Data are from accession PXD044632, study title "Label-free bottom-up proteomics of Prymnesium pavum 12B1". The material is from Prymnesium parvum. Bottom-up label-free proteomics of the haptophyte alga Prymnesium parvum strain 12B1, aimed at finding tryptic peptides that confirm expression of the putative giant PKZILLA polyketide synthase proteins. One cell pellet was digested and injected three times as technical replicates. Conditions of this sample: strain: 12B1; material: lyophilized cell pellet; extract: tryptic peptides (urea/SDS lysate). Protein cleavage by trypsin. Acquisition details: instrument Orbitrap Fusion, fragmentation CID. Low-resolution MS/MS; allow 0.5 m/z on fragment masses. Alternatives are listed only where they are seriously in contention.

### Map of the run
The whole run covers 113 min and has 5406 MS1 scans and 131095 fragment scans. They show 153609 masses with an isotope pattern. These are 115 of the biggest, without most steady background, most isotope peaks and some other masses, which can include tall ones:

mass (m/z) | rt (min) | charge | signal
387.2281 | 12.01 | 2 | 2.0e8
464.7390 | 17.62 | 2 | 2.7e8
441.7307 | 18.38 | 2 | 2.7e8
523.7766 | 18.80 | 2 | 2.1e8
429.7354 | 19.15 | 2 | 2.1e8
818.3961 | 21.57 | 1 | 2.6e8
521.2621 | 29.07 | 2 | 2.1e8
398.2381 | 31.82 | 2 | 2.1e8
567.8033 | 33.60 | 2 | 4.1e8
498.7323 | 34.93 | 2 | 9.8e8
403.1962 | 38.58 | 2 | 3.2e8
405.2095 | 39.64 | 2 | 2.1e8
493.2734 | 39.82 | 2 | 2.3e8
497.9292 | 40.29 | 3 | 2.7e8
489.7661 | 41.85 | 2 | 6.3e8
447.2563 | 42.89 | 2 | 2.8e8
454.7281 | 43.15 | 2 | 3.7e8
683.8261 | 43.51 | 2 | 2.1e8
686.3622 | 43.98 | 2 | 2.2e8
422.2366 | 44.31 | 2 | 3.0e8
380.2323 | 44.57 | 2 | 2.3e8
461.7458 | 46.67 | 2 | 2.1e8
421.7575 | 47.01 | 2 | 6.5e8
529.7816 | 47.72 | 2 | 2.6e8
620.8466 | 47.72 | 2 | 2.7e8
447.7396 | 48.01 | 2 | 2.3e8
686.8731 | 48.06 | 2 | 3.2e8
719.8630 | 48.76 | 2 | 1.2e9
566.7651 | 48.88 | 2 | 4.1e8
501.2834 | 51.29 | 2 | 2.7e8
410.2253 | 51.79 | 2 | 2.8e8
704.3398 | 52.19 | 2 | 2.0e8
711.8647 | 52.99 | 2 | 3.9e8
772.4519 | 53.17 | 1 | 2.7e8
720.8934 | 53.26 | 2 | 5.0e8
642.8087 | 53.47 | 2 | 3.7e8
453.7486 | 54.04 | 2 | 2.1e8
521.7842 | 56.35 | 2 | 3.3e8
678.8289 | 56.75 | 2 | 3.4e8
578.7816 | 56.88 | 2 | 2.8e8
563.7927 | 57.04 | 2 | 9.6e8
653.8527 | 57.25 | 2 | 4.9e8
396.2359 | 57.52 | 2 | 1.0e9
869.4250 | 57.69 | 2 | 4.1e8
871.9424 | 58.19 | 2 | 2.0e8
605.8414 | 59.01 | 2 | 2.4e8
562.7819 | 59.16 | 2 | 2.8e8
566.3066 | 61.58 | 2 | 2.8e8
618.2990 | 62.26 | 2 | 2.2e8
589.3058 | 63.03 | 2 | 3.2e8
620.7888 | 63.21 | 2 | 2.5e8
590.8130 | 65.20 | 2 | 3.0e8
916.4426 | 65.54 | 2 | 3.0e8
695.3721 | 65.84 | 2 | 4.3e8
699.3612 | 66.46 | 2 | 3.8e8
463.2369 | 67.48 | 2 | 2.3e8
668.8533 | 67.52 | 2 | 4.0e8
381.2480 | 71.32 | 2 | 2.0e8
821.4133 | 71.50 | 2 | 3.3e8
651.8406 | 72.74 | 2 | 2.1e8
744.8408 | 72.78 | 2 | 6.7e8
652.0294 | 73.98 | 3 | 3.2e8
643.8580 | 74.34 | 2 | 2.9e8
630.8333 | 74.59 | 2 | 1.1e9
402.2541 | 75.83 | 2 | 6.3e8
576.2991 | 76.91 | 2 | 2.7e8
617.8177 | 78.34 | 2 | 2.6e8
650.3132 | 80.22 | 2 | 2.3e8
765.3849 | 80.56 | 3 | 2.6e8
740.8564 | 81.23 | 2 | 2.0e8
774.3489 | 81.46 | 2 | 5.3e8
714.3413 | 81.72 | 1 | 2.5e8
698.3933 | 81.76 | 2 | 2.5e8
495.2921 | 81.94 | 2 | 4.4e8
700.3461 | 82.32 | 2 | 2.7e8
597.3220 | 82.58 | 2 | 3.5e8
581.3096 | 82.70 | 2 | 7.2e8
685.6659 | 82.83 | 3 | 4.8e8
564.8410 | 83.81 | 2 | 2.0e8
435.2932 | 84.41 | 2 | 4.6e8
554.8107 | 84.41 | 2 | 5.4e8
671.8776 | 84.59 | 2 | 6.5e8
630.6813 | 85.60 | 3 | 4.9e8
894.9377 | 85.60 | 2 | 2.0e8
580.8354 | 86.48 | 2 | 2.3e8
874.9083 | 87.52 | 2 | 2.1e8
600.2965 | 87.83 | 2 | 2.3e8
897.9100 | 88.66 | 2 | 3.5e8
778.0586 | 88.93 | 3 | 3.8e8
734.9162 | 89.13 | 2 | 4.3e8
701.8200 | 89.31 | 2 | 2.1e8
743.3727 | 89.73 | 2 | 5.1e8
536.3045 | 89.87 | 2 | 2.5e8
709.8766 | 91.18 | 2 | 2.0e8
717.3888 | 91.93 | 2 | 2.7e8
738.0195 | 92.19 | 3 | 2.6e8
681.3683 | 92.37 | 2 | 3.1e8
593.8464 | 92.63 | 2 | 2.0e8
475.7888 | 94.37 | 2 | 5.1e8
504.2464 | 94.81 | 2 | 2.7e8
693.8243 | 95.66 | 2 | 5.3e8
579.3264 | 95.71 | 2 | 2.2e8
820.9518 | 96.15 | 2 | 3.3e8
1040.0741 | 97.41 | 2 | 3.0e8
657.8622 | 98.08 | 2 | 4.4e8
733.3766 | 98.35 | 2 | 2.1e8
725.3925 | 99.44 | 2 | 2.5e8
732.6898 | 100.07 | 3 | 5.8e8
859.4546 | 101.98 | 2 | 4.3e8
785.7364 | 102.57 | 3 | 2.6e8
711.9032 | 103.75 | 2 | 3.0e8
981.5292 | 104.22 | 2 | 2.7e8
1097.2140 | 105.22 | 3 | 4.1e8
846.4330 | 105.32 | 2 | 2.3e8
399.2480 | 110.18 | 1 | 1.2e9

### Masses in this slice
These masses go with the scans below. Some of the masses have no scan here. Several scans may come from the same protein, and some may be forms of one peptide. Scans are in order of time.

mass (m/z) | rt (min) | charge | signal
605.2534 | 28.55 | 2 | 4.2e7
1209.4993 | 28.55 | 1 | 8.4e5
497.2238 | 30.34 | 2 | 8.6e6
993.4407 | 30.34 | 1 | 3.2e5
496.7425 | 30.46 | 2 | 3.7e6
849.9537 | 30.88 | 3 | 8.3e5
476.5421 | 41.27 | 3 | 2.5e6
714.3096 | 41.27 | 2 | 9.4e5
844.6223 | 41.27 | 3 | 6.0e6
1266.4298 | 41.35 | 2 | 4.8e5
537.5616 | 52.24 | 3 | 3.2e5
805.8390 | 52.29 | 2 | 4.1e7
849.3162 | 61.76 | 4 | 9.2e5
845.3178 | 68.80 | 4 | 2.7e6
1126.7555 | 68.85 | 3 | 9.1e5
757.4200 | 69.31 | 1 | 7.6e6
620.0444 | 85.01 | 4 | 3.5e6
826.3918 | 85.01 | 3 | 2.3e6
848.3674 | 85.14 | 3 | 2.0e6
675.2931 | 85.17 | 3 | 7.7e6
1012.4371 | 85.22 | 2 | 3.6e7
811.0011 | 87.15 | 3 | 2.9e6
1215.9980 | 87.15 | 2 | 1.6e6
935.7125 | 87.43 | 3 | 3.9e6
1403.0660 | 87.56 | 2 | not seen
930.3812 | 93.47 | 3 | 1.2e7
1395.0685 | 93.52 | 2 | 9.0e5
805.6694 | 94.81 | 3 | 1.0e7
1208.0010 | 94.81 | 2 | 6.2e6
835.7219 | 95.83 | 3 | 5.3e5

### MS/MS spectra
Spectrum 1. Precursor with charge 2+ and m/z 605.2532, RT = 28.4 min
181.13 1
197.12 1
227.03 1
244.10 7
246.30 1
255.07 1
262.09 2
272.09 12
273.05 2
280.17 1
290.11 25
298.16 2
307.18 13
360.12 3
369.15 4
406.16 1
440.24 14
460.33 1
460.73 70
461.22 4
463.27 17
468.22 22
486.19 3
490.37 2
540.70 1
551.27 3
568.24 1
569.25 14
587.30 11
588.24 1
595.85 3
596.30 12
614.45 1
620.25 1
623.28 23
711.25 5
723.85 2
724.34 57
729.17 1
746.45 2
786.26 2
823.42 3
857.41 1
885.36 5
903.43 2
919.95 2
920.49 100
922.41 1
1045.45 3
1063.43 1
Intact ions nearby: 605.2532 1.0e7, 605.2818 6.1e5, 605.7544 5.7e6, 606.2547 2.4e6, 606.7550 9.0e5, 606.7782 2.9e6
Candidates:
  EC[Carbamidomethyl]PVTC[Carbamidomethyl]GVC[Carbamidomethyl]K (confidence 99%)
Fragment assignments: 920.49: y8, 460.73: y8²⁺, 724.34: y6, 290.11: b2, 623.28: y5, 468.22: b4-H2O, 463.27: y4, 569.25: b5-H2O, 307.18: y2, 596.30: precursor-H2O²⁺, 272.09: b2-H2O, 587.30: b5, 885.36: b8-H2O, 369.15: b3-H2O, 823.42: y7, 486.19: b4, 1045.45: b9-H2O, 786.26: b7-H2O, 588.24: b5 isotope

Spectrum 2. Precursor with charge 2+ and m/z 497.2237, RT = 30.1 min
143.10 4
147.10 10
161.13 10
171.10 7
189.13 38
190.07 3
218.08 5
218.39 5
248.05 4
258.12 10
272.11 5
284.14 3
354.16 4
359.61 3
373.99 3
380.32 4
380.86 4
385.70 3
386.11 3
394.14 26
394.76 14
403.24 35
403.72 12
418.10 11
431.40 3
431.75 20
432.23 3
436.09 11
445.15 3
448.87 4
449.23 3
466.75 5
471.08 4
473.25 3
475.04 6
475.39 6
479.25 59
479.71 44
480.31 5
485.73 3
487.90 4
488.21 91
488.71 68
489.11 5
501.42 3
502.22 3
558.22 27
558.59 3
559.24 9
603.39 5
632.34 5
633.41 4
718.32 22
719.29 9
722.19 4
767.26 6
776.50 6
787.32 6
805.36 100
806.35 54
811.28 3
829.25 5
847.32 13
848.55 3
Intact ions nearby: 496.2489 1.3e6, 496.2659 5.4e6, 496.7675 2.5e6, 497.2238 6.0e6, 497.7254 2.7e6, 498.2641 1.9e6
Candidates:
  STSC[Carbamidomethyl]GPWAK (confidence 99%)
Fragment assignments: 805.36: y7, 488.21: precursor-H2O²⁺, 806.35: y7 isotope, 189.13: b2, 403.24: y7²⁺, 558.22: y5, 394.14: y7-H2O²⁺, 718.32: y6, 847.32: b8, 418.10: b4-H2O, 436.09: b4, 161.13: a2, 258.12: b3-H2O, 147.10: y1, 719.29: y6 isotope, 171.10: b2-H2O, 787.32: y7-H2O, 218.08: y2, 829.25: b8-H2O, 248.05: a3

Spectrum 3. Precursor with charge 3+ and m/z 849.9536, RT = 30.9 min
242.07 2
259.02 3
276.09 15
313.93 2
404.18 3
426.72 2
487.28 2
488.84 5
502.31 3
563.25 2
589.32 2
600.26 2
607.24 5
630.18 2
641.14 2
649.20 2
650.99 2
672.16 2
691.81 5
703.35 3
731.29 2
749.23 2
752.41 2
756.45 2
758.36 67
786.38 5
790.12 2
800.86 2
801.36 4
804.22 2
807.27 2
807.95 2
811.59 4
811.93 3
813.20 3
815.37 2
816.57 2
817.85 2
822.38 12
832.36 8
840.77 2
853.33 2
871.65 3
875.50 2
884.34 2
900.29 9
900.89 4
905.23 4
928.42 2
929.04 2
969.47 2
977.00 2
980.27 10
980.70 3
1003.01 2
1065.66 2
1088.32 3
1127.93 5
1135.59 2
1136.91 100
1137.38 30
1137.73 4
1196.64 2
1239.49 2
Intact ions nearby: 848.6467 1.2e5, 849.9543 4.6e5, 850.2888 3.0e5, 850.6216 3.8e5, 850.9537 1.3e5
Candidates:
  DC[Carbamidomethyl]PESC[Carbamidomethyl]GVC[Carbamidomethyl]TTGC[Carbamidomethyl]M[Oxidation]DHDENC[Carbamidomethyl]K (confidence 99%)
Fragment assignments: 1136.91: y19²⁺, 758.36: y19³⁺, 276.09: b2, 822.38: y13²⁺, 980.27: y16²⁺, 900.29: y15²⁺ or y7-NH3, 1127.93: y19-H2O²⁺, 691.81: y11²⁺, 905.23: b8, 502.31: b4, 404.18: y3-NH3, 1088.32: y18²⁺, 749.23: b6, 589.32: b5, 641.14: y10²⁺

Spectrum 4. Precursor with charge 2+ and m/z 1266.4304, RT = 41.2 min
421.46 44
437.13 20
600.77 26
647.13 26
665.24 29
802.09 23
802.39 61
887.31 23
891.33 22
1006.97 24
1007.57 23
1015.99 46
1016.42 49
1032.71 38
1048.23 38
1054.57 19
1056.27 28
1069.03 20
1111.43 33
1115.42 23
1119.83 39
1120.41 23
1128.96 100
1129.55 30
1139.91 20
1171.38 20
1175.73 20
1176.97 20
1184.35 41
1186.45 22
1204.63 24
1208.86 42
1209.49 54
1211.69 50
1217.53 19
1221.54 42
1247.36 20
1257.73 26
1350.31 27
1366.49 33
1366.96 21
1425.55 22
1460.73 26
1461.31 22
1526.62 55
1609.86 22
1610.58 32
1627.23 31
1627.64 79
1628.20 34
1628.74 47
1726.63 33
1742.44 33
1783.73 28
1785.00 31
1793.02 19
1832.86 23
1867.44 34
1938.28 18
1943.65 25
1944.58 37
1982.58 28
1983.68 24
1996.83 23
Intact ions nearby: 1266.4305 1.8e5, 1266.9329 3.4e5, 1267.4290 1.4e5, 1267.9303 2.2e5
Candidates:
  DC[Carbamidomethyl]PESC[Carbamidomethyl]GVC[Carbamidomethyl]TTGC[Carbamidomethyl]MDHDENC[Carbamidomethyl]K (confidence 99%)
Fragment assignments: 1128.96: y19²⁺, 1627.64: y13, 802.39: y6, 1015.99: y17²⁺, 421.46: y3, 1208.86: y20²⁺, 1048.23: y8, 1944.58: y16 isotope, 1867.44: b16, 1366.49: y11, 1726.63: y14, 665.24: y5, 1982.58: b17, 1783.73: y15, 647.13: y5-H2O, 1257.73: precursor-H2O²⁺, 1943.65: y16, 1983.68: b17 isotope, 1006.97: y17-H2O²⁺, 887.31: b8-H2O, 1247.36: y10-H2O

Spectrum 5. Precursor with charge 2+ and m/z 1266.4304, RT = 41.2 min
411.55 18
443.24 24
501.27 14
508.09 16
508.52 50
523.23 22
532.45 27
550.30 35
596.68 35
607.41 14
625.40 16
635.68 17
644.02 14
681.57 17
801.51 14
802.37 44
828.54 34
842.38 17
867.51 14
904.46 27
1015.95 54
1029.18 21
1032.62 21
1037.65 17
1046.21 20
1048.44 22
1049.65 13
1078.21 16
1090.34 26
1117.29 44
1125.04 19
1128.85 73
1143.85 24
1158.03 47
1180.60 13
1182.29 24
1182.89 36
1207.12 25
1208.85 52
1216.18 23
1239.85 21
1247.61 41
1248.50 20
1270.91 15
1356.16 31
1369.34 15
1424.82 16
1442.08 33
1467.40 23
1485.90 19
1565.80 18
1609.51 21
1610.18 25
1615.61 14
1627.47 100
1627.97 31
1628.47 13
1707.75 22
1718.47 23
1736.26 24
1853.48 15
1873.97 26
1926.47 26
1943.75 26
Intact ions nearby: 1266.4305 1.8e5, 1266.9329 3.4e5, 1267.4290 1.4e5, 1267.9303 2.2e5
Same precursor as scan 4 and at about the same time. Recurring here: scan 4's y6, y8, y13, y16, y17²⁺ and y19²⁺.
Candidates:
  DC[Carbamidomethyl]PESC[Carbamidomethyl]GVC[Carbamidomethyl]TTGC[Carbamidomethyl]MDHDENC[Carbamidomethyl]K (confidence 99%)
Fragment assignments: 1627.47: y13, 1128.85: y19²⁺, 1015.95: y17²⁺, 802.37: y6, 550.30: y4, 1943.75: y16, 1467.40: y12, 1048.44: y8, 1609.51: y13-H2O, 1615.61: b14

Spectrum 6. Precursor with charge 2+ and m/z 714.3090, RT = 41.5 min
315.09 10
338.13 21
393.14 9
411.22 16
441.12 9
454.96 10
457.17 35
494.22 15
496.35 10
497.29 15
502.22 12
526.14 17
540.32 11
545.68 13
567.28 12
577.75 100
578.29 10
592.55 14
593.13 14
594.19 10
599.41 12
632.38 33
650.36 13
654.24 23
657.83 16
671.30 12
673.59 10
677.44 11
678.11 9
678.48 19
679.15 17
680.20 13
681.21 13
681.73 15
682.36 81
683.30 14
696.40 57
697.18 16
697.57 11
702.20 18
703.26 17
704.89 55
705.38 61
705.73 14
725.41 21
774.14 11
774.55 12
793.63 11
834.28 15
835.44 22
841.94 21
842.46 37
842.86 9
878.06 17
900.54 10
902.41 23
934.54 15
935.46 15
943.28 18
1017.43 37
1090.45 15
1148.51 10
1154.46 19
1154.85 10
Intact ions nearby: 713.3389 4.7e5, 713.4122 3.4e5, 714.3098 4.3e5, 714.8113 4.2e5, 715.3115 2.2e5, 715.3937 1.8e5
Candidates:
  LC[Carbamidomethyl]HDQAAFM[Oxidation]YR (confidence 99%)
Fragment assignments: 577.75: y9²⁺, 705.38: precursor-H2O²⁺, 1017.43: y8, 632.38: y4, 654.24: b5, 902.41: y7, 338.13: y2, 725.41: b6, 1154.46: y9, 703.26: y5, 526.14: b4, 411.22: b3, 657.83: y10²⁺, 1090.45: b9, 393.14: b3-H2O

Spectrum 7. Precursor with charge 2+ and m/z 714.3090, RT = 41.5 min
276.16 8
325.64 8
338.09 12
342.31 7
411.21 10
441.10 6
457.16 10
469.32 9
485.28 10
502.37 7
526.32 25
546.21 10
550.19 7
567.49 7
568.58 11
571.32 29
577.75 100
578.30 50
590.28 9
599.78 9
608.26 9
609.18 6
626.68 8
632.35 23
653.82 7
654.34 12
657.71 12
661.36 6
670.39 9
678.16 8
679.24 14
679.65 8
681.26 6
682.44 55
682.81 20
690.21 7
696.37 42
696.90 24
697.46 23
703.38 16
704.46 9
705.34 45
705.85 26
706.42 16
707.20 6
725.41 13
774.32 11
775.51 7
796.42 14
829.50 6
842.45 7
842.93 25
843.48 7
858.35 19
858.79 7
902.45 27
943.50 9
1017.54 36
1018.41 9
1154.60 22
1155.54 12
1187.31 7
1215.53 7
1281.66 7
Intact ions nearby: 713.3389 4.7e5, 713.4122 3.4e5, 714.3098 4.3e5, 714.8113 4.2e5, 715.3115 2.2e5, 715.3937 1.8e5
The same precursor as scan 6 and at about the same time. Shared peaks include scan 6's b5, b6, y4, y5, y7, y8, y9 and y9²⁺.
Candidates:
  LC[Carbamidomethyl]HDQAAFM[Oxidation]YR (confidence 99%)
Fragment assignments: 577.75: y9²⁺, 705.34: precursor-H2O²⁺, 1017.54: y8, 902.45: y7, 526.32: b4, 632.35: y4, 1154.60: y9, 703.38: y5, 796.42: b7, 725.41: b6, 654.34: b5, 1155.54: y9 isotope, 774.32: y6, 485.28: y3, 411.21: b3, 943.50: b8, 1018.41: y8 isotope, 704.46: y5 isotope, 775.51: y6 isotope

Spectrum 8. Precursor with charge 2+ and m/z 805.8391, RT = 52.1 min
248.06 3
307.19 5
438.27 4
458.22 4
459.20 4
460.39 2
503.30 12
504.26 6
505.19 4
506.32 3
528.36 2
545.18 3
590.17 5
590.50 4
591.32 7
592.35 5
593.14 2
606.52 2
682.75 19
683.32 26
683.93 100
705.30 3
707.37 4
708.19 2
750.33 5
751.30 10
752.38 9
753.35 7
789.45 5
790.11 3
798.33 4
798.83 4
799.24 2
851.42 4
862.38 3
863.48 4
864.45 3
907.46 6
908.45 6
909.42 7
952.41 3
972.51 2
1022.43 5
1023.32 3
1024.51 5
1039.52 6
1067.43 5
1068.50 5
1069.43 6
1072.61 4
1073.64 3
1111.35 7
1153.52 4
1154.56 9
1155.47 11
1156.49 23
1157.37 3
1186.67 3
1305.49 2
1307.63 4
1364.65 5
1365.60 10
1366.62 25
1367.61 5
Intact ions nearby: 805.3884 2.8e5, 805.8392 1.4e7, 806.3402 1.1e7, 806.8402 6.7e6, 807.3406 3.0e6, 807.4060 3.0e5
Candidates:
  SC[Carbamidomethyl]PISC[Carbamidomethyl]GVC[Carbamidomethyl]SPVC[Carbamidomethyl]K (confidence 90%)
Fragment assignments: 682.75: y12²⁺, 503.30: y4, 750.33: y6, 307.19: y2, 590.17: y5, 458.22: b4, 1153.52: y10, 545.18: b5, 248.06: b2, 705.30: b6

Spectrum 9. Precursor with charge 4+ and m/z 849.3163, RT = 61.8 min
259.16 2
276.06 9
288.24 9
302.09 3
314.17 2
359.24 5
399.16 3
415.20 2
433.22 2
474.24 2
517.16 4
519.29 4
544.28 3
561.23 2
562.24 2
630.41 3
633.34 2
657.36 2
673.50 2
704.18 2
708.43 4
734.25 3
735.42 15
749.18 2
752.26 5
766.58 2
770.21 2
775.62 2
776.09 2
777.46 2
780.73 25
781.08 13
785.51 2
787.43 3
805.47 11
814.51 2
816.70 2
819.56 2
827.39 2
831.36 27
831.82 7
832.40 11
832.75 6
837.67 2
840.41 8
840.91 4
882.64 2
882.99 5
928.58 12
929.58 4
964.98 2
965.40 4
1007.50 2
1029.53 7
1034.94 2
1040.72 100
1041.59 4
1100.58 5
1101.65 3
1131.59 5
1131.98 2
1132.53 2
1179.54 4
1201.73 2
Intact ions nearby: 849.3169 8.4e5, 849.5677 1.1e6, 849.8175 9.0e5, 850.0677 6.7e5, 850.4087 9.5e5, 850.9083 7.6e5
Candidates:
  DC[Carbamidomethyl]PESC[Carbamidomethyl]GVC[Carbamidomethyl]TTGC[Carbamidomethyl]M[Oxidation]DHDENC[Carbamidomethyl]KGWAFQEK (confidence 85%)
  something unlisted (confidence 15%)
Fragment assignments: 1040.72: y26³⁺ or b26³⁺, 276.06: y2 or b2, 749.18: b6

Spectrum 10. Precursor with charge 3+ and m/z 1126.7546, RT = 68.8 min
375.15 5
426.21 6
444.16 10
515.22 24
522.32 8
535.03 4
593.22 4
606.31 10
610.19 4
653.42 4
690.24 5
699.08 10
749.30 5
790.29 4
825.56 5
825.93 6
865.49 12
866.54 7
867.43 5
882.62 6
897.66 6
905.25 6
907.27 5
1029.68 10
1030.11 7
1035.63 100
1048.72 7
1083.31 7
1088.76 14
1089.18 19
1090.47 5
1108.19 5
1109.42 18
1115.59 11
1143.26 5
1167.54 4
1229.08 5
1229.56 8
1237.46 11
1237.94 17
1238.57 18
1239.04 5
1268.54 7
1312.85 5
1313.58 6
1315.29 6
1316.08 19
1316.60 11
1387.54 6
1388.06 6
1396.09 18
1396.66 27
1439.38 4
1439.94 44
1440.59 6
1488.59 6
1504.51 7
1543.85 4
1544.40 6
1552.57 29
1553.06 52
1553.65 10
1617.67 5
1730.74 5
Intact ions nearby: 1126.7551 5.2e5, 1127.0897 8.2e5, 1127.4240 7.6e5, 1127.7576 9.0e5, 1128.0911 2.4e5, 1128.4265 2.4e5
Compared with scan 3, this peptide measures about 830.40 Da heavier. The peaks in common include scan 3's b6 and b8. Shifted by that mass, divided by the ion's charge: that scan's y13²⁺ to 1237.94 (y20²⁺ here).
Candidates:
  DC[Carbamidomethyl]PESC[Carbamidomethyl]GVC[Carbamidomethyl]TTGC[Carbamidomethyl]MDHDENC[Carbamidomethyl]KGWAFQEK (confidence 90%)
Fragment assignments: 1396.66: y11, 1237.94: y20²⁺, 1088.76: y27³⁺, 865.49: y7, 866.54: y7 isotope, 905.25: b8, 882.62: y14²⁺, 1730.74: b15, 749.30: b6, 1439.38: y24²⁺

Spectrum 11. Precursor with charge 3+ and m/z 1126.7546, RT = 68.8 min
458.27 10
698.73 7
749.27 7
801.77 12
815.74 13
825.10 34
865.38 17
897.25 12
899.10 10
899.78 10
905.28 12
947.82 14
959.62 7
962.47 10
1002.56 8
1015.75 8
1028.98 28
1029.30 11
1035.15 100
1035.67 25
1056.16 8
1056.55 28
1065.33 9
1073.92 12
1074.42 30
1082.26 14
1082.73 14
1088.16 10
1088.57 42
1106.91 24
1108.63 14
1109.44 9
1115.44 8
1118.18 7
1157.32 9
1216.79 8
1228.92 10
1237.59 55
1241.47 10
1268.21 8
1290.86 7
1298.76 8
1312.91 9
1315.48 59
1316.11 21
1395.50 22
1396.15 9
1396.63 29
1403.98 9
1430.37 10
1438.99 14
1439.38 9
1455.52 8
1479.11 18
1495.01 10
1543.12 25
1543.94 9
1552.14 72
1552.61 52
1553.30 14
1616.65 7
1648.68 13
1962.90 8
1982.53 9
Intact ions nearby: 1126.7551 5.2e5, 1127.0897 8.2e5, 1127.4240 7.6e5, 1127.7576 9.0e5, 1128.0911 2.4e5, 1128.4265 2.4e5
The same precursor as scan 10 and at about the same time. Shared peaks include that scan's b6, b8, y7, y11, y20²⁺, y24²⁺ and y27³⁺.
Candidates:
  DC[Carbamidomethyl]PESC[Carbamidomethyl]GVC[Carbamidomethyl]TTGC[Carbamidomethyl]MDHDENC[Carbamidomethyl]KGWAFQEK (confidence 99%)
Fragment assignments: 1035.15: b26³⁺ or y26³⁺, 1552.14: y26²⁺ or b26²⁺, 1315.48: y22²⁺, 1237.59: y20²⁺, 1088.57: y27³⁺, 825.10: y13²⁺, 1396.63: y11, 1056.55: y17²⁺ or b18²⁺, 1543.12: b26-H2O²⁺ or y26-H2O²⁺, 1106.91: y18²⁺, 1395.50: y23²⁺, 1479.11: b25-H2O²⁺, 865.38: y7, 1438.99: y24²⁺, 947.82: y15²⁺, 1648.68: y13, 905.28: b8, 1982.53: b17, 1065.33: b9, 1157.32: y19²⁺, 749.27: b6, 959.62: y24³⁺, 1616.65: b27²⁺

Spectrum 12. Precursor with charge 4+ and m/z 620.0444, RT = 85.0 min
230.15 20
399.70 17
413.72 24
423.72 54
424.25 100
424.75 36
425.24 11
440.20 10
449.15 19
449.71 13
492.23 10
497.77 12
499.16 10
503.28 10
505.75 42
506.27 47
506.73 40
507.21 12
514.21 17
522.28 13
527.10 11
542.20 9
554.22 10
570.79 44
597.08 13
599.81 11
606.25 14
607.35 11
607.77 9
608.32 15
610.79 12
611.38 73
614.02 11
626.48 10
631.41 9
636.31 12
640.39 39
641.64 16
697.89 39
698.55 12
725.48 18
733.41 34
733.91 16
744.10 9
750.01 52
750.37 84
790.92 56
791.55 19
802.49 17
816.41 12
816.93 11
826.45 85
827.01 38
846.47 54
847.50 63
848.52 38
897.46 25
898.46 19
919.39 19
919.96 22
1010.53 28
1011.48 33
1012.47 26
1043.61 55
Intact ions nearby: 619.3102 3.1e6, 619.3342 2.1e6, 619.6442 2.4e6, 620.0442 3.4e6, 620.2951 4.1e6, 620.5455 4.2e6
Candidates:
  TQC[Carbamidomethyl]HIWADADEC[Carbamidomethyl]LHNPIAVVK (confidence 99%)
Fragment assignments: 826.45: b6 or y15²⁺, 750.37: y19³⁺, 790.92: y14²⁺, 640.39: b5 or y11²⁺, 697.89: y12²⁺, 733.41: y13²⁺, 897.46: b7, 413.72: b6²⁺, 230.15: b2, 919.39: y16²⁺, 527.10: b4, 599.81: b10²⁺, 626.48: y6, 542.20: b9²⁺

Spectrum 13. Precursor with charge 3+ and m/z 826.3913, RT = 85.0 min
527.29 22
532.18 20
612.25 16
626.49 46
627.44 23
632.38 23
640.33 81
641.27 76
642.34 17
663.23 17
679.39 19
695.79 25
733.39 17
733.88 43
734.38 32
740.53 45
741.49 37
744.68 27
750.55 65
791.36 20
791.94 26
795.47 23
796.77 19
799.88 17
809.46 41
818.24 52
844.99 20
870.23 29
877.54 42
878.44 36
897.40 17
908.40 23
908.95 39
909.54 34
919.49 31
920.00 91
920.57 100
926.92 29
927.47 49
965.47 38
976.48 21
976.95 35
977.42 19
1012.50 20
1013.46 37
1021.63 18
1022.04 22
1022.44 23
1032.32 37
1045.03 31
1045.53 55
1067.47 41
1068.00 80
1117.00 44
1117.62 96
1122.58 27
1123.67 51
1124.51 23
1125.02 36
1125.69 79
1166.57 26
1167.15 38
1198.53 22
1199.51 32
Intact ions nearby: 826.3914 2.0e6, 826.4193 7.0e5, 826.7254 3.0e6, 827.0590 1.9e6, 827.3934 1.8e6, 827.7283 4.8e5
The same neutral mass as scan 12, at another charge and at about the same time. Shared peaks include that scan's b4, b7, y6, y13²⁺, y14²⁺ and y16²⁺.
Candidates:
  TQC[Carbamidomethyl]HIWADADEC[Carbamidomethyl]LHNPIAVVK (confidence 99%)
Fragment assignments: 640.33: b5 or y11²⁺, 626.49: y6, 740.53: y7, 1117.00: b19²⁺, 877.54: y8, 1067.47: b18²⁺, 1125.02: y19²⁺, 919.49: y16²⁺, 791.94: b13-H2O²⁺, 1022.44: b17-H2O²⁺, 627.44: y6 isotope, 1198.53: b10, 527.29: b4, 976.48: y17²⁺, 791.36: y14²⁺, 1012.50: b8, 897.40: b7, 733.39: y13²⁺

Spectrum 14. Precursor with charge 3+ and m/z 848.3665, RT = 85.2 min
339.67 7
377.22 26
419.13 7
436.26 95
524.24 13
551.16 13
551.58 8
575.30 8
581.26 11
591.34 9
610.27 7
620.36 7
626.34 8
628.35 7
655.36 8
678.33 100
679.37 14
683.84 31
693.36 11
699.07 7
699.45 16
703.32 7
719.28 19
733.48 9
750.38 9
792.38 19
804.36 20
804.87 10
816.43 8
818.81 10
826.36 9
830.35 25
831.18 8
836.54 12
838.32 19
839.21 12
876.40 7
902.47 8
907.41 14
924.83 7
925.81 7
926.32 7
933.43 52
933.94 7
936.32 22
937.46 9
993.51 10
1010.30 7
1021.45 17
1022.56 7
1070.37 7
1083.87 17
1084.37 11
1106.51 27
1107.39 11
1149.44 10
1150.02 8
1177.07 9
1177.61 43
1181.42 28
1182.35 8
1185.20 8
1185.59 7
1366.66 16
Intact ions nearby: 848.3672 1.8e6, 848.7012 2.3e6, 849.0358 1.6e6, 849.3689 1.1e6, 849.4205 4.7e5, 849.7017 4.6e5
Candidates:
  KFQC[Carbamidomethyl]EGWGLAGQC[Carbamidomethyl]NDNPGFMAR (confidence 99%)
Fragment assignments: 678.33: y6, 933.43: b16²⁺, 1177.61: b10, 683.84: y12²⁺, 1181.42: y10, 1106.51: b9, 377.22: y3, 936.32: b7, 804.36: y15²⁺, 792.38: y7, 719.28: y13²⁺, 1021.45: y9, 1083.87: b19²⁺, 1366.66: y12, 679.37: y6 isotope, 907.41: y8, 524.24: y4, 581.26: y5, 1107.39: b9 isotope, 693.36: b5, 1149.44: b20²⁺, 818.81: b14²⁺, 993.51: b8, 750.38: b6, 591.34: y10²⁺, 937.46: b7 isotope, 1182.35: y10 isotope, 1185.20: b21²⁺, 655.36: y11²⁺, 339.67: y6²⁺, 1070.37: y19²⁺, 1022.56: y9 isotope, 876.40: b15²⁺, 1010.30: b18²⁺

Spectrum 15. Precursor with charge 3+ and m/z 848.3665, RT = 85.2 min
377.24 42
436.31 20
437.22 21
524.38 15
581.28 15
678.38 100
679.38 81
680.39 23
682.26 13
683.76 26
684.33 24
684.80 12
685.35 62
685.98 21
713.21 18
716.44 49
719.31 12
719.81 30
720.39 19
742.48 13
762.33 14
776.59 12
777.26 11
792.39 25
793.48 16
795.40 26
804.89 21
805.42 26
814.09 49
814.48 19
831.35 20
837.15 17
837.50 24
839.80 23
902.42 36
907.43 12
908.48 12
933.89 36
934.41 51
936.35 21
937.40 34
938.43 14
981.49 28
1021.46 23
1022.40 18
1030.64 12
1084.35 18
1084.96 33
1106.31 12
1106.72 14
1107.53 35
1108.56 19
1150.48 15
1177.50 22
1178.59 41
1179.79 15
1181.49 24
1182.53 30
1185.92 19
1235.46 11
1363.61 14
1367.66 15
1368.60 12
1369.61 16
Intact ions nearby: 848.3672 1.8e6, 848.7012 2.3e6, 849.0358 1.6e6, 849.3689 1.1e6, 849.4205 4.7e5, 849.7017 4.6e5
Same precursor as scan 14 and at about the same time. The peaks in common include that scan's y5, y6, y7, y8, y9, y10, y12²⁺ and y13²⁺.
Candidates:
  KFQC[Carbamidomethyl]EGWGLAGQC[Carbamidomethyl]NDNPGFMAR (confidence 99%)
Fragment assignments: 678.38: y6, 377.24: y3, 683.76: y12²⁺, 792.39: y7, 1181.49: y10, 1021.46: y9, 1177.50: b10, 936.35: b7, 1022.40: y9 isotope, 793.48: y7 isotope, 581.28: y5, 524.38: y4, 762.33: b13²⁺, 907.43: y8, 719.31: y13²⁺

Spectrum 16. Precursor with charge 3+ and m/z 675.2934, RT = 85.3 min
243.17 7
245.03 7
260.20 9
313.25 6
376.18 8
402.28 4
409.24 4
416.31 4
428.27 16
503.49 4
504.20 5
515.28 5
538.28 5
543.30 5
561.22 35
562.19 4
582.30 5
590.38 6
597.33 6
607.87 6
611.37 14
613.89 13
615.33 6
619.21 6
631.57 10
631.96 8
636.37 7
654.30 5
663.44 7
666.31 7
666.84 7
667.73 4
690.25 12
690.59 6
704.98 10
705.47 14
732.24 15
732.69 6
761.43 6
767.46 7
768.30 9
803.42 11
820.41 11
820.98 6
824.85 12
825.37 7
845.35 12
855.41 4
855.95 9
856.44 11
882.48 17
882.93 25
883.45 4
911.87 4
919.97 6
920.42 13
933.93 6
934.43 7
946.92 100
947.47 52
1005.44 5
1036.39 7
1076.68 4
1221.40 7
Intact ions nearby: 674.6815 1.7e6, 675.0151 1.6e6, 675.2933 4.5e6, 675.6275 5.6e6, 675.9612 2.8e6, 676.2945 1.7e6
Candidates:
  VC[Carbamidomethyl]PASC[Carbamidomethyl]GIC[Carbamidomethyl]SELEGKDEL (confidence 99%)
Fragment assignments: 946.92: b17²⁺, 561.22: y5, 882.48: b16²⁺, 428.27: b4, 732.24: b7, 611.37: b11²⁺, 845.35: b8, 690.25: y6, 824.85: b15²⁺, 803.42: y7, 260.20: b2, 376.18: y3, 1221.40: b11, 590.38: y10²⁺, 1005.44: b9, 515.28: b5, 543.30: y5-H2O, 504.20: y4, 562.19: y5 isotope

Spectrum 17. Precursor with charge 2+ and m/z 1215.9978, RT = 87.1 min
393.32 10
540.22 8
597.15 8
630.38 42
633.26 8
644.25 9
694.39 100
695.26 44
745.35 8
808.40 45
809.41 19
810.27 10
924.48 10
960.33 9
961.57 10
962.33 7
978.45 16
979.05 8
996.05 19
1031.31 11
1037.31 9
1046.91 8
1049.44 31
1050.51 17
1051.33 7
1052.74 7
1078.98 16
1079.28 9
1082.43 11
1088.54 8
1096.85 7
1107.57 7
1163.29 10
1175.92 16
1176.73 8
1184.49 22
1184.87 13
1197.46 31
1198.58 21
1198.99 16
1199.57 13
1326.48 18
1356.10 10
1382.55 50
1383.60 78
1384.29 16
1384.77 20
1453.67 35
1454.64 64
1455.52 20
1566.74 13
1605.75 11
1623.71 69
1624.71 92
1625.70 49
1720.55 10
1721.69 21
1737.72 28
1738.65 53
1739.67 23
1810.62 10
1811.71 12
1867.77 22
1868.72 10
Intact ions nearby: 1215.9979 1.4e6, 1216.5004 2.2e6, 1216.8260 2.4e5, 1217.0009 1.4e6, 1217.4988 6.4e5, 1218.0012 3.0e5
Candidates:
  FQC[Carbamidomethyl]EGWGLAGQC[Carbamidomethyl]NDNPGFM[Oxidation]AR (confidence 99%)
Fragment assignments: 694.39: y6, 1623.71: y15, 1382.55: y12, 808.40: y7, 695.26: y6 isotope, 1453.67: y13, 1197.46: y10, 1049.44: b9, 1737.72: b15, 1198.58: y10 isotope, 809.41: y7 isotope, 1050.51: b9 isotope, 978.45: b8, 1566.74: y14, 1605.75: y15-H2O or b14-H2O, 393.32: y3, 960.33: b8-H2O, 1088.54: b10-H2O, 540.22: y4, 597.15: y5

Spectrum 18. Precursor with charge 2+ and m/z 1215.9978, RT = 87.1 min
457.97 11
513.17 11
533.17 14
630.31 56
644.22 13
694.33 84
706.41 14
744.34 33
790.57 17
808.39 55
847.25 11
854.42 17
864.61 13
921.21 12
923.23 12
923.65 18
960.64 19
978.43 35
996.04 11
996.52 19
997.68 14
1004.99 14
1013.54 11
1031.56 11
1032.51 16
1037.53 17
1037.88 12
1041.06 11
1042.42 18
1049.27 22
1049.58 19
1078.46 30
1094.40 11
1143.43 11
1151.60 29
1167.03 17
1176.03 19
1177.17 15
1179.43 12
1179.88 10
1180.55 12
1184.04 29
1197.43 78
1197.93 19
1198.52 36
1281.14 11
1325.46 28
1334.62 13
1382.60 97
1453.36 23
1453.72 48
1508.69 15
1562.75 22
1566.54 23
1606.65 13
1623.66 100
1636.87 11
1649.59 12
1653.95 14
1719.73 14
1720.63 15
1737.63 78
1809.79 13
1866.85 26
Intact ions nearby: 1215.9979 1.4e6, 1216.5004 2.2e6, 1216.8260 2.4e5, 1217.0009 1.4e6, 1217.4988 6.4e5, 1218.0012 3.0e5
Same precursor as scan 17 and at about the same time. Shared peaks include scan 17's b8, b9, b15, y6, y10, y12, y13 and y14.
Candidates:
  FQC[Carbamidomethyl]EGWGLAGQC[Carbamidomethyl]NDNPGFM[Oxidation]AR (confidence 99%)
Fragment assignments: 1623.66: y15 or b14, 1382.60: y12, 694.33: y6, 1737.63: b15, 1197.43: y10, 808.39: y7 or b6, 1453.72: y13, 978.43: b8, 1078.46: y19²⁺, 1325.46: y11, 1866.85: y17, 1566.54: y14, 1049.27: b9, 923.65: y8, 1037.53: y9, 1032.51: b9-NH3, 1508.69: b13, 1719.73: b15-H2O, 1809.79: y16, 1606.65: b14-NH3 or y15-NH3, 1179.43: y10-H2O, 1031.56: b9-H2O, 847.25: b7-H2O

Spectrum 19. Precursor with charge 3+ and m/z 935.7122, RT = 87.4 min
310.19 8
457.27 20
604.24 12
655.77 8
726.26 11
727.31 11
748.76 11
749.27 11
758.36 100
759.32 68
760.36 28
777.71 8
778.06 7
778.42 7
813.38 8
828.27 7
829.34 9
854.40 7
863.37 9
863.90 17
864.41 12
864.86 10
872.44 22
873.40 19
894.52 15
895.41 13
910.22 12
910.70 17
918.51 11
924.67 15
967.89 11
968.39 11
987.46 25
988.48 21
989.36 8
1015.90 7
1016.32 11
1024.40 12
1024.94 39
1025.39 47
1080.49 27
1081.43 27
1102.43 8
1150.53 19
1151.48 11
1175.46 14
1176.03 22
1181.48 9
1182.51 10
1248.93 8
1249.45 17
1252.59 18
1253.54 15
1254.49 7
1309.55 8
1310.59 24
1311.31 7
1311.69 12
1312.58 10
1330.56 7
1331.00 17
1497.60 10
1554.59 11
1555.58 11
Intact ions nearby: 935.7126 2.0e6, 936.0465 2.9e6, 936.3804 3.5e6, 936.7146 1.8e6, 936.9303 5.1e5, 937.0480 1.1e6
Candidates:
  DLHAEC[Carbamidomethyl]PAWTAGGEC[Carbamidomethyl]YDNPGFM[Oxidation]YK (confidence 99%)
Fragment assignments: 758.36: y6, 1080.49: b9, 987.46: y8, 1310.59: y10, 872.44: y7, 1176.03: y20-H2O²⁺, 457.27: y3, 1150.53: y9, 1252.59: b11, 1253.54: b11 isotope, 894.52: b8, 1024.40: b18²⁺, 910.22: b16²⁺, 604.24: y4, 1151.48: y9 isotope, 749.27: y12²⁺, 726.26: b6, 1181.48: b10, 863.37: y15²⁺, 1248.93: b22²⁺, 1309.55: b12, 777.71: y13²⁺, 310.19: y2, 828.27: b15²⁺

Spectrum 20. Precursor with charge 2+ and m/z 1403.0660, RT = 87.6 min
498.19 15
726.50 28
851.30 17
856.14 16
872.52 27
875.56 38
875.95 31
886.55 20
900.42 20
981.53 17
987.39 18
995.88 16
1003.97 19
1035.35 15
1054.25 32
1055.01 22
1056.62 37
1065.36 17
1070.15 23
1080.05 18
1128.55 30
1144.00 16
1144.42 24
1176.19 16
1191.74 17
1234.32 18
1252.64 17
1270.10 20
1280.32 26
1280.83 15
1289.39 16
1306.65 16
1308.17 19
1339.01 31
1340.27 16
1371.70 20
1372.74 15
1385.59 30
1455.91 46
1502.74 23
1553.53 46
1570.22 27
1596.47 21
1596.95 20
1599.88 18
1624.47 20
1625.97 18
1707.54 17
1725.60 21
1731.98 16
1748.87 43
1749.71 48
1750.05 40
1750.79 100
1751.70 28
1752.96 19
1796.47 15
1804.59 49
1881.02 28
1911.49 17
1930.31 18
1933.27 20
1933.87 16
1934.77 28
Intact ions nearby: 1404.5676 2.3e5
The same neutral mass as scan 19, at another charge and at about the same time. Shared peaks include scan 19's b6, b11, y7 and y8.
Candidates:
  DLHAEC[Carbamidomethyl]PAWTAGGEC[Carbamidomethyl]YDNPGFM[Oxidation]YK (confidence 90%)
Fragment assignments: 1553.53: y13, 726.50: b6, 872.52: y7, 1725.60: y15, 987.39: y8, 1252.64: b11, 1933.87: b17, 1289.39: y22²⁺

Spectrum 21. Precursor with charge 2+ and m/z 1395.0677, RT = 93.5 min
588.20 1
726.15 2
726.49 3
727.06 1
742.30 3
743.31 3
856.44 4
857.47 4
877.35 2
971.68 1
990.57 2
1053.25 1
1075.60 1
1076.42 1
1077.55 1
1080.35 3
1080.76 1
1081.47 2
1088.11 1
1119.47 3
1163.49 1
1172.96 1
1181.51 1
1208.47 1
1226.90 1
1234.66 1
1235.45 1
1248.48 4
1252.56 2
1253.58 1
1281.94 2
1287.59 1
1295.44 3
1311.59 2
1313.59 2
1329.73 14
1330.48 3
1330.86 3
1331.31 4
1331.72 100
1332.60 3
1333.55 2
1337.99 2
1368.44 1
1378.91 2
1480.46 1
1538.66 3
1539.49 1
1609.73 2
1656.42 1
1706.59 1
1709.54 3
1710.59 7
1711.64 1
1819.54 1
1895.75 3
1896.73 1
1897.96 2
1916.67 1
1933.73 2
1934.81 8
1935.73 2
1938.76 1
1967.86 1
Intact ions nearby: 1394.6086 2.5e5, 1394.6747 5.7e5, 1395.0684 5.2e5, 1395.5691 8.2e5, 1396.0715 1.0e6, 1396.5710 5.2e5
Compared with scan 19, this peptide measures about 15.99 Da lighter. Shared peaks include scan 19's b6 and b9. Shifted by that mass: that scan's y6 to 742.30, y7 to 856.44.
Candidates:
  DLHAEC[Carbamidomethyl]PAWTAGGEC[Carbamidomethyl]YDNPGFMYK (confidence 90%)
Fragment assignments: 856.44: y7, 742.30: y6, 1080.35: b9, 726.49: b6, 1895.75: y16, 1709.54: y15, 1896.73: y16 isotope

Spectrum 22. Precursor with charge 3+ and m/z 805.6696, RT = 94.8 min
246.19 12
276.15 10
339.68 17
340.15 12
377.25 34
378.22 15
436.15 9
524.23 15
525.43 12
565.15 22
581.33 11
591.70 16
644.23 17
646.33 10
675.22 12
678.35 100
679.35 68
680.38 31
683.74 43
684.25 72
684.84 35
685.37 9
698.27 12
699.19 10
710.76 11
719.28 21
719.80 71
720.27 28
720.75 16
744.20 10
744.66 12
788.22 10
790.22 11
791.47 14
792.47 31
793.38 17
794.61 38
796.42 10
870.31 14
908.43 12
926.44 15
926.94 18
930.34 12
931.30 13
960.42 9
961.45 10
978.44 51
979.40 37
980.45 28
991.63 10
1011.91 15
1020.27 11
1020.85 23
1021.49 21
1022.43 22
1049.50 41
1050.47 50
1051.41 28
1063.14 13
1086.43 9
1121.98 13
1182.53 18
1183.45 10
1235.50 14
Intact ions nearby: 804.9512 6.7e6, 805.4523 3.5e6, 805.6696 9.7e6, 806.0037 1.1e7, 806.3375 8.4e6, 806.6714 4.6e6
Against scan 17, this peptide measures about 15.99 Da lighter. The peaks in common include that scan's b8 and b9. Shifted by that mass: scan 17's y3 to 377.25, y4 to 524.23, y5 to 581.33, y6 to 678.35, y7 to 792.47.
Candidates:
  FQC[Carbamidomethyl]EGWGLAGQC[Carbamidomethyl]NDNPGFMAR (confidence 99%)
Fragment assignments: 678.35: y6, 684.25: y12²⁺, 719.80: y13²⁺, 978.44: b8, 1049.50: b9, 979.40: b8 isotope, 377.25: y3, 792.47: y7, 565.15: b4, 1021.49: y9, 793.38: y7 isotope, 339.68: y6²⁺, 524.23: y4, 246.19: y2, 698.27: b12²⁺, 1020.27: b18²⁺, 581.33: y5, 961.45: b8-NH3, 276.15: b2, 436.15: b3, 960.42: b8-H2O

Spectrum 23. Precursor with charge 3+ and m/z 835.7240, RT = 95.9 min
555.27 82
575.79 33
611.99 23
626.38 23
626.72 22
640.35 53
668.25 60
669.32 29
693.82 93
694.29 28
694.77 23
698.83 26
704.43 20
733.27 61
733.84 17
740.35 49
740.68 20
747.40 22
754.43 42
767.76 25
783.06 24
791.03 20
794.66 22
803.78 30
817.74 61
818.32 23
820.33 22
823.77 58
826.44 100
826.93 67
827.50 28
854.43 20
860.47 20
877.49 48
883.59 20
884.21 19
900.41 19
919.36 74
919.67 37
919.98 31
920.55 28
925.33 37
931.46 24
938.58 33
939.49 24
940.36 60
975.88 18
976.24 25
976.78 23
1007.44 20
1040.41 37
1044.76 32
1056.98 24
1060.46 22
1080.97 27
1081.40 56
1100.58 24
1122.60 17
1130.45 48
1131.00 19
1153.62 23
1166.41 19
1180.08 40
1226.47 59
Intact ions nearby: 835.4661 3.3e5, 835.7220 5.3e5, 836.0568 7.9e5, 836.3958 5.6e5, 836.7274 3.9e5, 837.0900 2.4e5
Relative to scan 13, the neutral mass is about 28.00 Da heavier. The peaks in common include scan 13's y6, y7, y8, y13²⁺, y14²⁺, y16²⁺ and y17²⁺. Moved by the same mass, divided by the ion's charge: that scan's b4 to 555.27, b7 to 925.33, b8 to 1040.41, b10 to 1226.47, b18²⁺ to 1081.40.
Candidates:
  [Formyl]-TQC[Carbamidomethyl]HIWADADEC[Carbamidomethyl]LHNPIAVVK (confidence 85%)
  something unlisted (confidence 15%)
Fragment assignments: 826.44: y15²⁺, 555.27: b4, 919.36: y16²⁺, 733.27: y13²⁺, 668.25: b5, 940.36: b15²⁺, 1226.47: b10, 1081.40: b18²⁺, 640.35: y11²⁺, 740.35: y7, 1130.45: b19²⁺, 877.49: y8, 1180.08: b20²⁺, 1040.41: b8, 925.33: b7, 575.79: y10²⁺, 1044.76: y18²⁺, 669.32: b5 isotope, 976.24: y17²⁺, 931.46: b15-H2O²⁺, 626.38: y6, 854.43: b6, 860.47: y8-NH3, 791.03: y14²⁺, 883.59: b14²⁺

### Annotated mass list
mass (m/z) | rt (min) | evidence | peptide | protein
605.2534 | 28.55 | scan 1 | EC[Carbamidomethyl]PVTC[Carbamidomethyl]GVC[Carbamidomethyl]K | ShKT domain-containing protein (A0AB34JDI6)
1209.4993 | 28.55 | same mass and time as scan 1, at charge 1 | EC[Carbamidomethyl]PVTC[Carbamidomethyl]GVC[Carbamidomethyl]K | ShKT domain-containing protein (A0AB34JDI6)
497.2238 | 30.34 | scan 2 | STSC[Carbamidomethyl]GPWAK | ShKT domain-containing protein (A0AB34JDI6)
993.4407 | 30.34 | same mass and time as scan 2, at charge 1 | STSC[Carbamidomethyl]GPWAK | ShKT domain-containing protein (A0AB34JDI6)
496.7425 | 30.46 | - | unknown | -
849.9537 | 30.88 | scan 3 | DC[Carbamidomethyl]PESC[Carbamidomethyl]GVC[Carbamidomethyl]TTGC[Carbamidomethyl]M[Oxidation]DHDENC[Carbamidomethyl]K | ShKT domain-containing protein (A0AB34JDI6)
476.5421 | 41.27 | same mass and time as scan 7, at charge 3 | LC[Carbamidomethyl]HDQAAFM[Oxidation]YR | ShKT domain-containing protein (A0AB34JDI6)
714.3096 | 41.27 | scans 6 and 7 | LC[Carbamidomethyl]HDQAAFM[Oxidation]YR | ShKT domain-containing protein (A0AB34JDI6)
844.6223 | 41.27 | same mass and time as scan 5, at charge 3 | DC[Carbamidomethyl]PESC[Carbamidomethyl]GVC[Carbamidomethyl]TTGC[Carbamidomethyl]MDHDENC[Carbamidomethyl]K | ShKT domain-containing protein (A0AB34JDI6)
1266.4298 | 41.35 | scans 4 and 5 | DC[Carbamidomethyl]PESC[Carbamidomethyl]GVC[Carbamidomethyl]TTGC[Carbamidomethyl]MDHDENC[Carbamidomethyl]K | ShKT domain-containing protein (A0AB34JDI6)
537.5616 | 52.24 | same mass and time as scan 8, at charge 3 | SC[Carbamidomethyl]PISC[Carbamidomethyl]GVC[Carbamidomethyl]SPVC[Carbamidomethyl]K | ShKT domain-containing protein (A0AB34JDI6)
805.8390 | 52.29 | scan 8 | SC[Carbamidomethyl]PISC[Carbamidomethyl]GVC[Carbamidomethyl]SPVC[Carbamidomethyl]K | ShKT domain-containing protein (A0AB34JDI6)
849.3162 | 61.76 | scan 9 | DC[Carbamidomethyl]PESC[Carbamidomethyl]GVC[Carbamidomethyl]TTGC[Carbamidomethyl]M[Oxidation]DHDENC[Carbamidomethyl]KGWAFQEK | ShKT domain-containing protein (A0AB34JDI6)
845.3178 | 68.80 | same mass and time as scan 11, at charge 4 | DC[Carbamidomethyl]PESC[Carbamidomethyl]GVC[Carbamidomethyl]TTGC[Carbamidomethyl]MDHDENC[Carbamidomethyl]KGWAFQEK | ShKT domain-containing protein (A0AB34JDI6)
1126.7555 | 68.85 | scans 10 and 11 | DC[Carbamidomethyl]PESC[Carbamidomethyl]GVC[Carbamidomethyl]TTGC[Carbamidomethyl]MDHDENC[Carbamidomethyl]KGWAFQEK | ShKT domain-containing protein (A0AB34JDI6)
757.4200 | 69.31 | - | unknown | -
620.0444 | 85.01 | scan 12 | TQC[Carbamidomethyl]HIWADADEC[Carbamidomethyl]LHNPIAVVK | ShKT domain-containing protein (A0AB34JDI6)
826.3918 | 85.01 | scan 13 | TQC[Carbamidomethyl]HIWADADEC[Carbamidomethyl]LHNPIAVVK | ShKT domain-containing protein (A0AB34JDI6)
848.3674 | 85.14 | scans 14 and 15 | KFQC[Carbamidomethyl]EGWGLAGQC[Carbamidomethyl]NDNPGFMAR | ShKT domain-containing protein (A0AB34JDI6)
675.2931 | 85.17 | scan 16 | VC[Carbamidomethyl]PASC[Carbamidomethyl]GIC[Carbamidomethyl]SELEGKDEL | ShKT domain-containing protein (A0AB34JDI6)
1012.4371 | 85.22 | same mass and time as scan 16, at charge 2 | VC[Carbamidomethyl]PASC[Carbamidomethyl]GIC[Carbamidomethyl]SELEGKDEL | ShKT domain-containing protein (A0AB34JDI6)
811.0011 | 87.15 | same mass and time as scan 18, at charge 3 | FQC[Carbamidomethyl]EGWGLAGQC[Carbamidomethyl]NDNPGFM[Oxidation]AR | ShKT domain-containing protein (A0AB34JDI6)
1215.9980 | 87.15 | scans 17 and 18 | FQC[Carbamidomethyl]EGWGLAGQC[Carbamidomethyl]NDNPGFM[Oxidation]AR | ShKT domain-containing protein (A0AB34JDI6)
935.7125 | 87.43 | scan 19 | DLHAEC[Carbamidomethyl]PAWTAGGEC[Carbamidomethyl]YDNPGFM[Oxidation]YK | ShKT domain-containing protein (A0AB34JDI6)
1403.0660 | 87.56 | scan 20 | DLHAEC[Carbamidomethyl]PAWTAGGEC[Carbamidomethyl]YDNPGFM[Oxidation]YK | ShKT domain-containing protein (A0AB34JDI6)
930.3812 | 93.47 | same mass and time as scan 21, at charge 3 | DLHAEC[Carbamidomethyl]PAWTAGGEC[Carbamidomethyl]YDNPGFMYK | ShKT domain-containing protein (A0AB34JDI6)
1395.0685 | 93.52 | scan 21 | DLHAEC[Carbamidomethyl]PAWTAGGEC[Carbamidomethyl]YDNPGFMYK | ShKT domain-containing protein (A0AB34JDI6)
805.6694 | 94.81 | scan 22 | FQC[Carbamidomethyl]EGWGLAGQC[Carbamidomethyl]NDNPGFMAR | ShKT domain-containing protein (A0AB34JDI6)
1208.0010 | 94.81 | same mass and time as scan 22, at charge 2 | FQC[Carbamidomethyl]EGWGLAGQC[Carbamidomethyl]NDNPGFMAR | ShKT domain-containing protein (A0AB34JDI6)
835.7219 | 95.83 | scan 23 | [Formyl]-TQC[Carbamidomethyl]HIWADADEC[Carbamidomethyl]LHNPIAVVK | ShKT domain-containing protein (A0AB34JDI6)

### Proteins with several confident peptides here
- Scans 1, 2, 3, 4, 5, 6, 7, 8, 9, 10, 11, 12, 13, 14, 15, 16, 17, 18, 19, 20, 21, 22 and 23: 11 peptides of ShKT domain-containing protein (AB1Y20_023137, A0AB34JDI6). These scans cover residues 23-31, 83-96, 99-130, 135-158 and 179-256 of its 256 residues.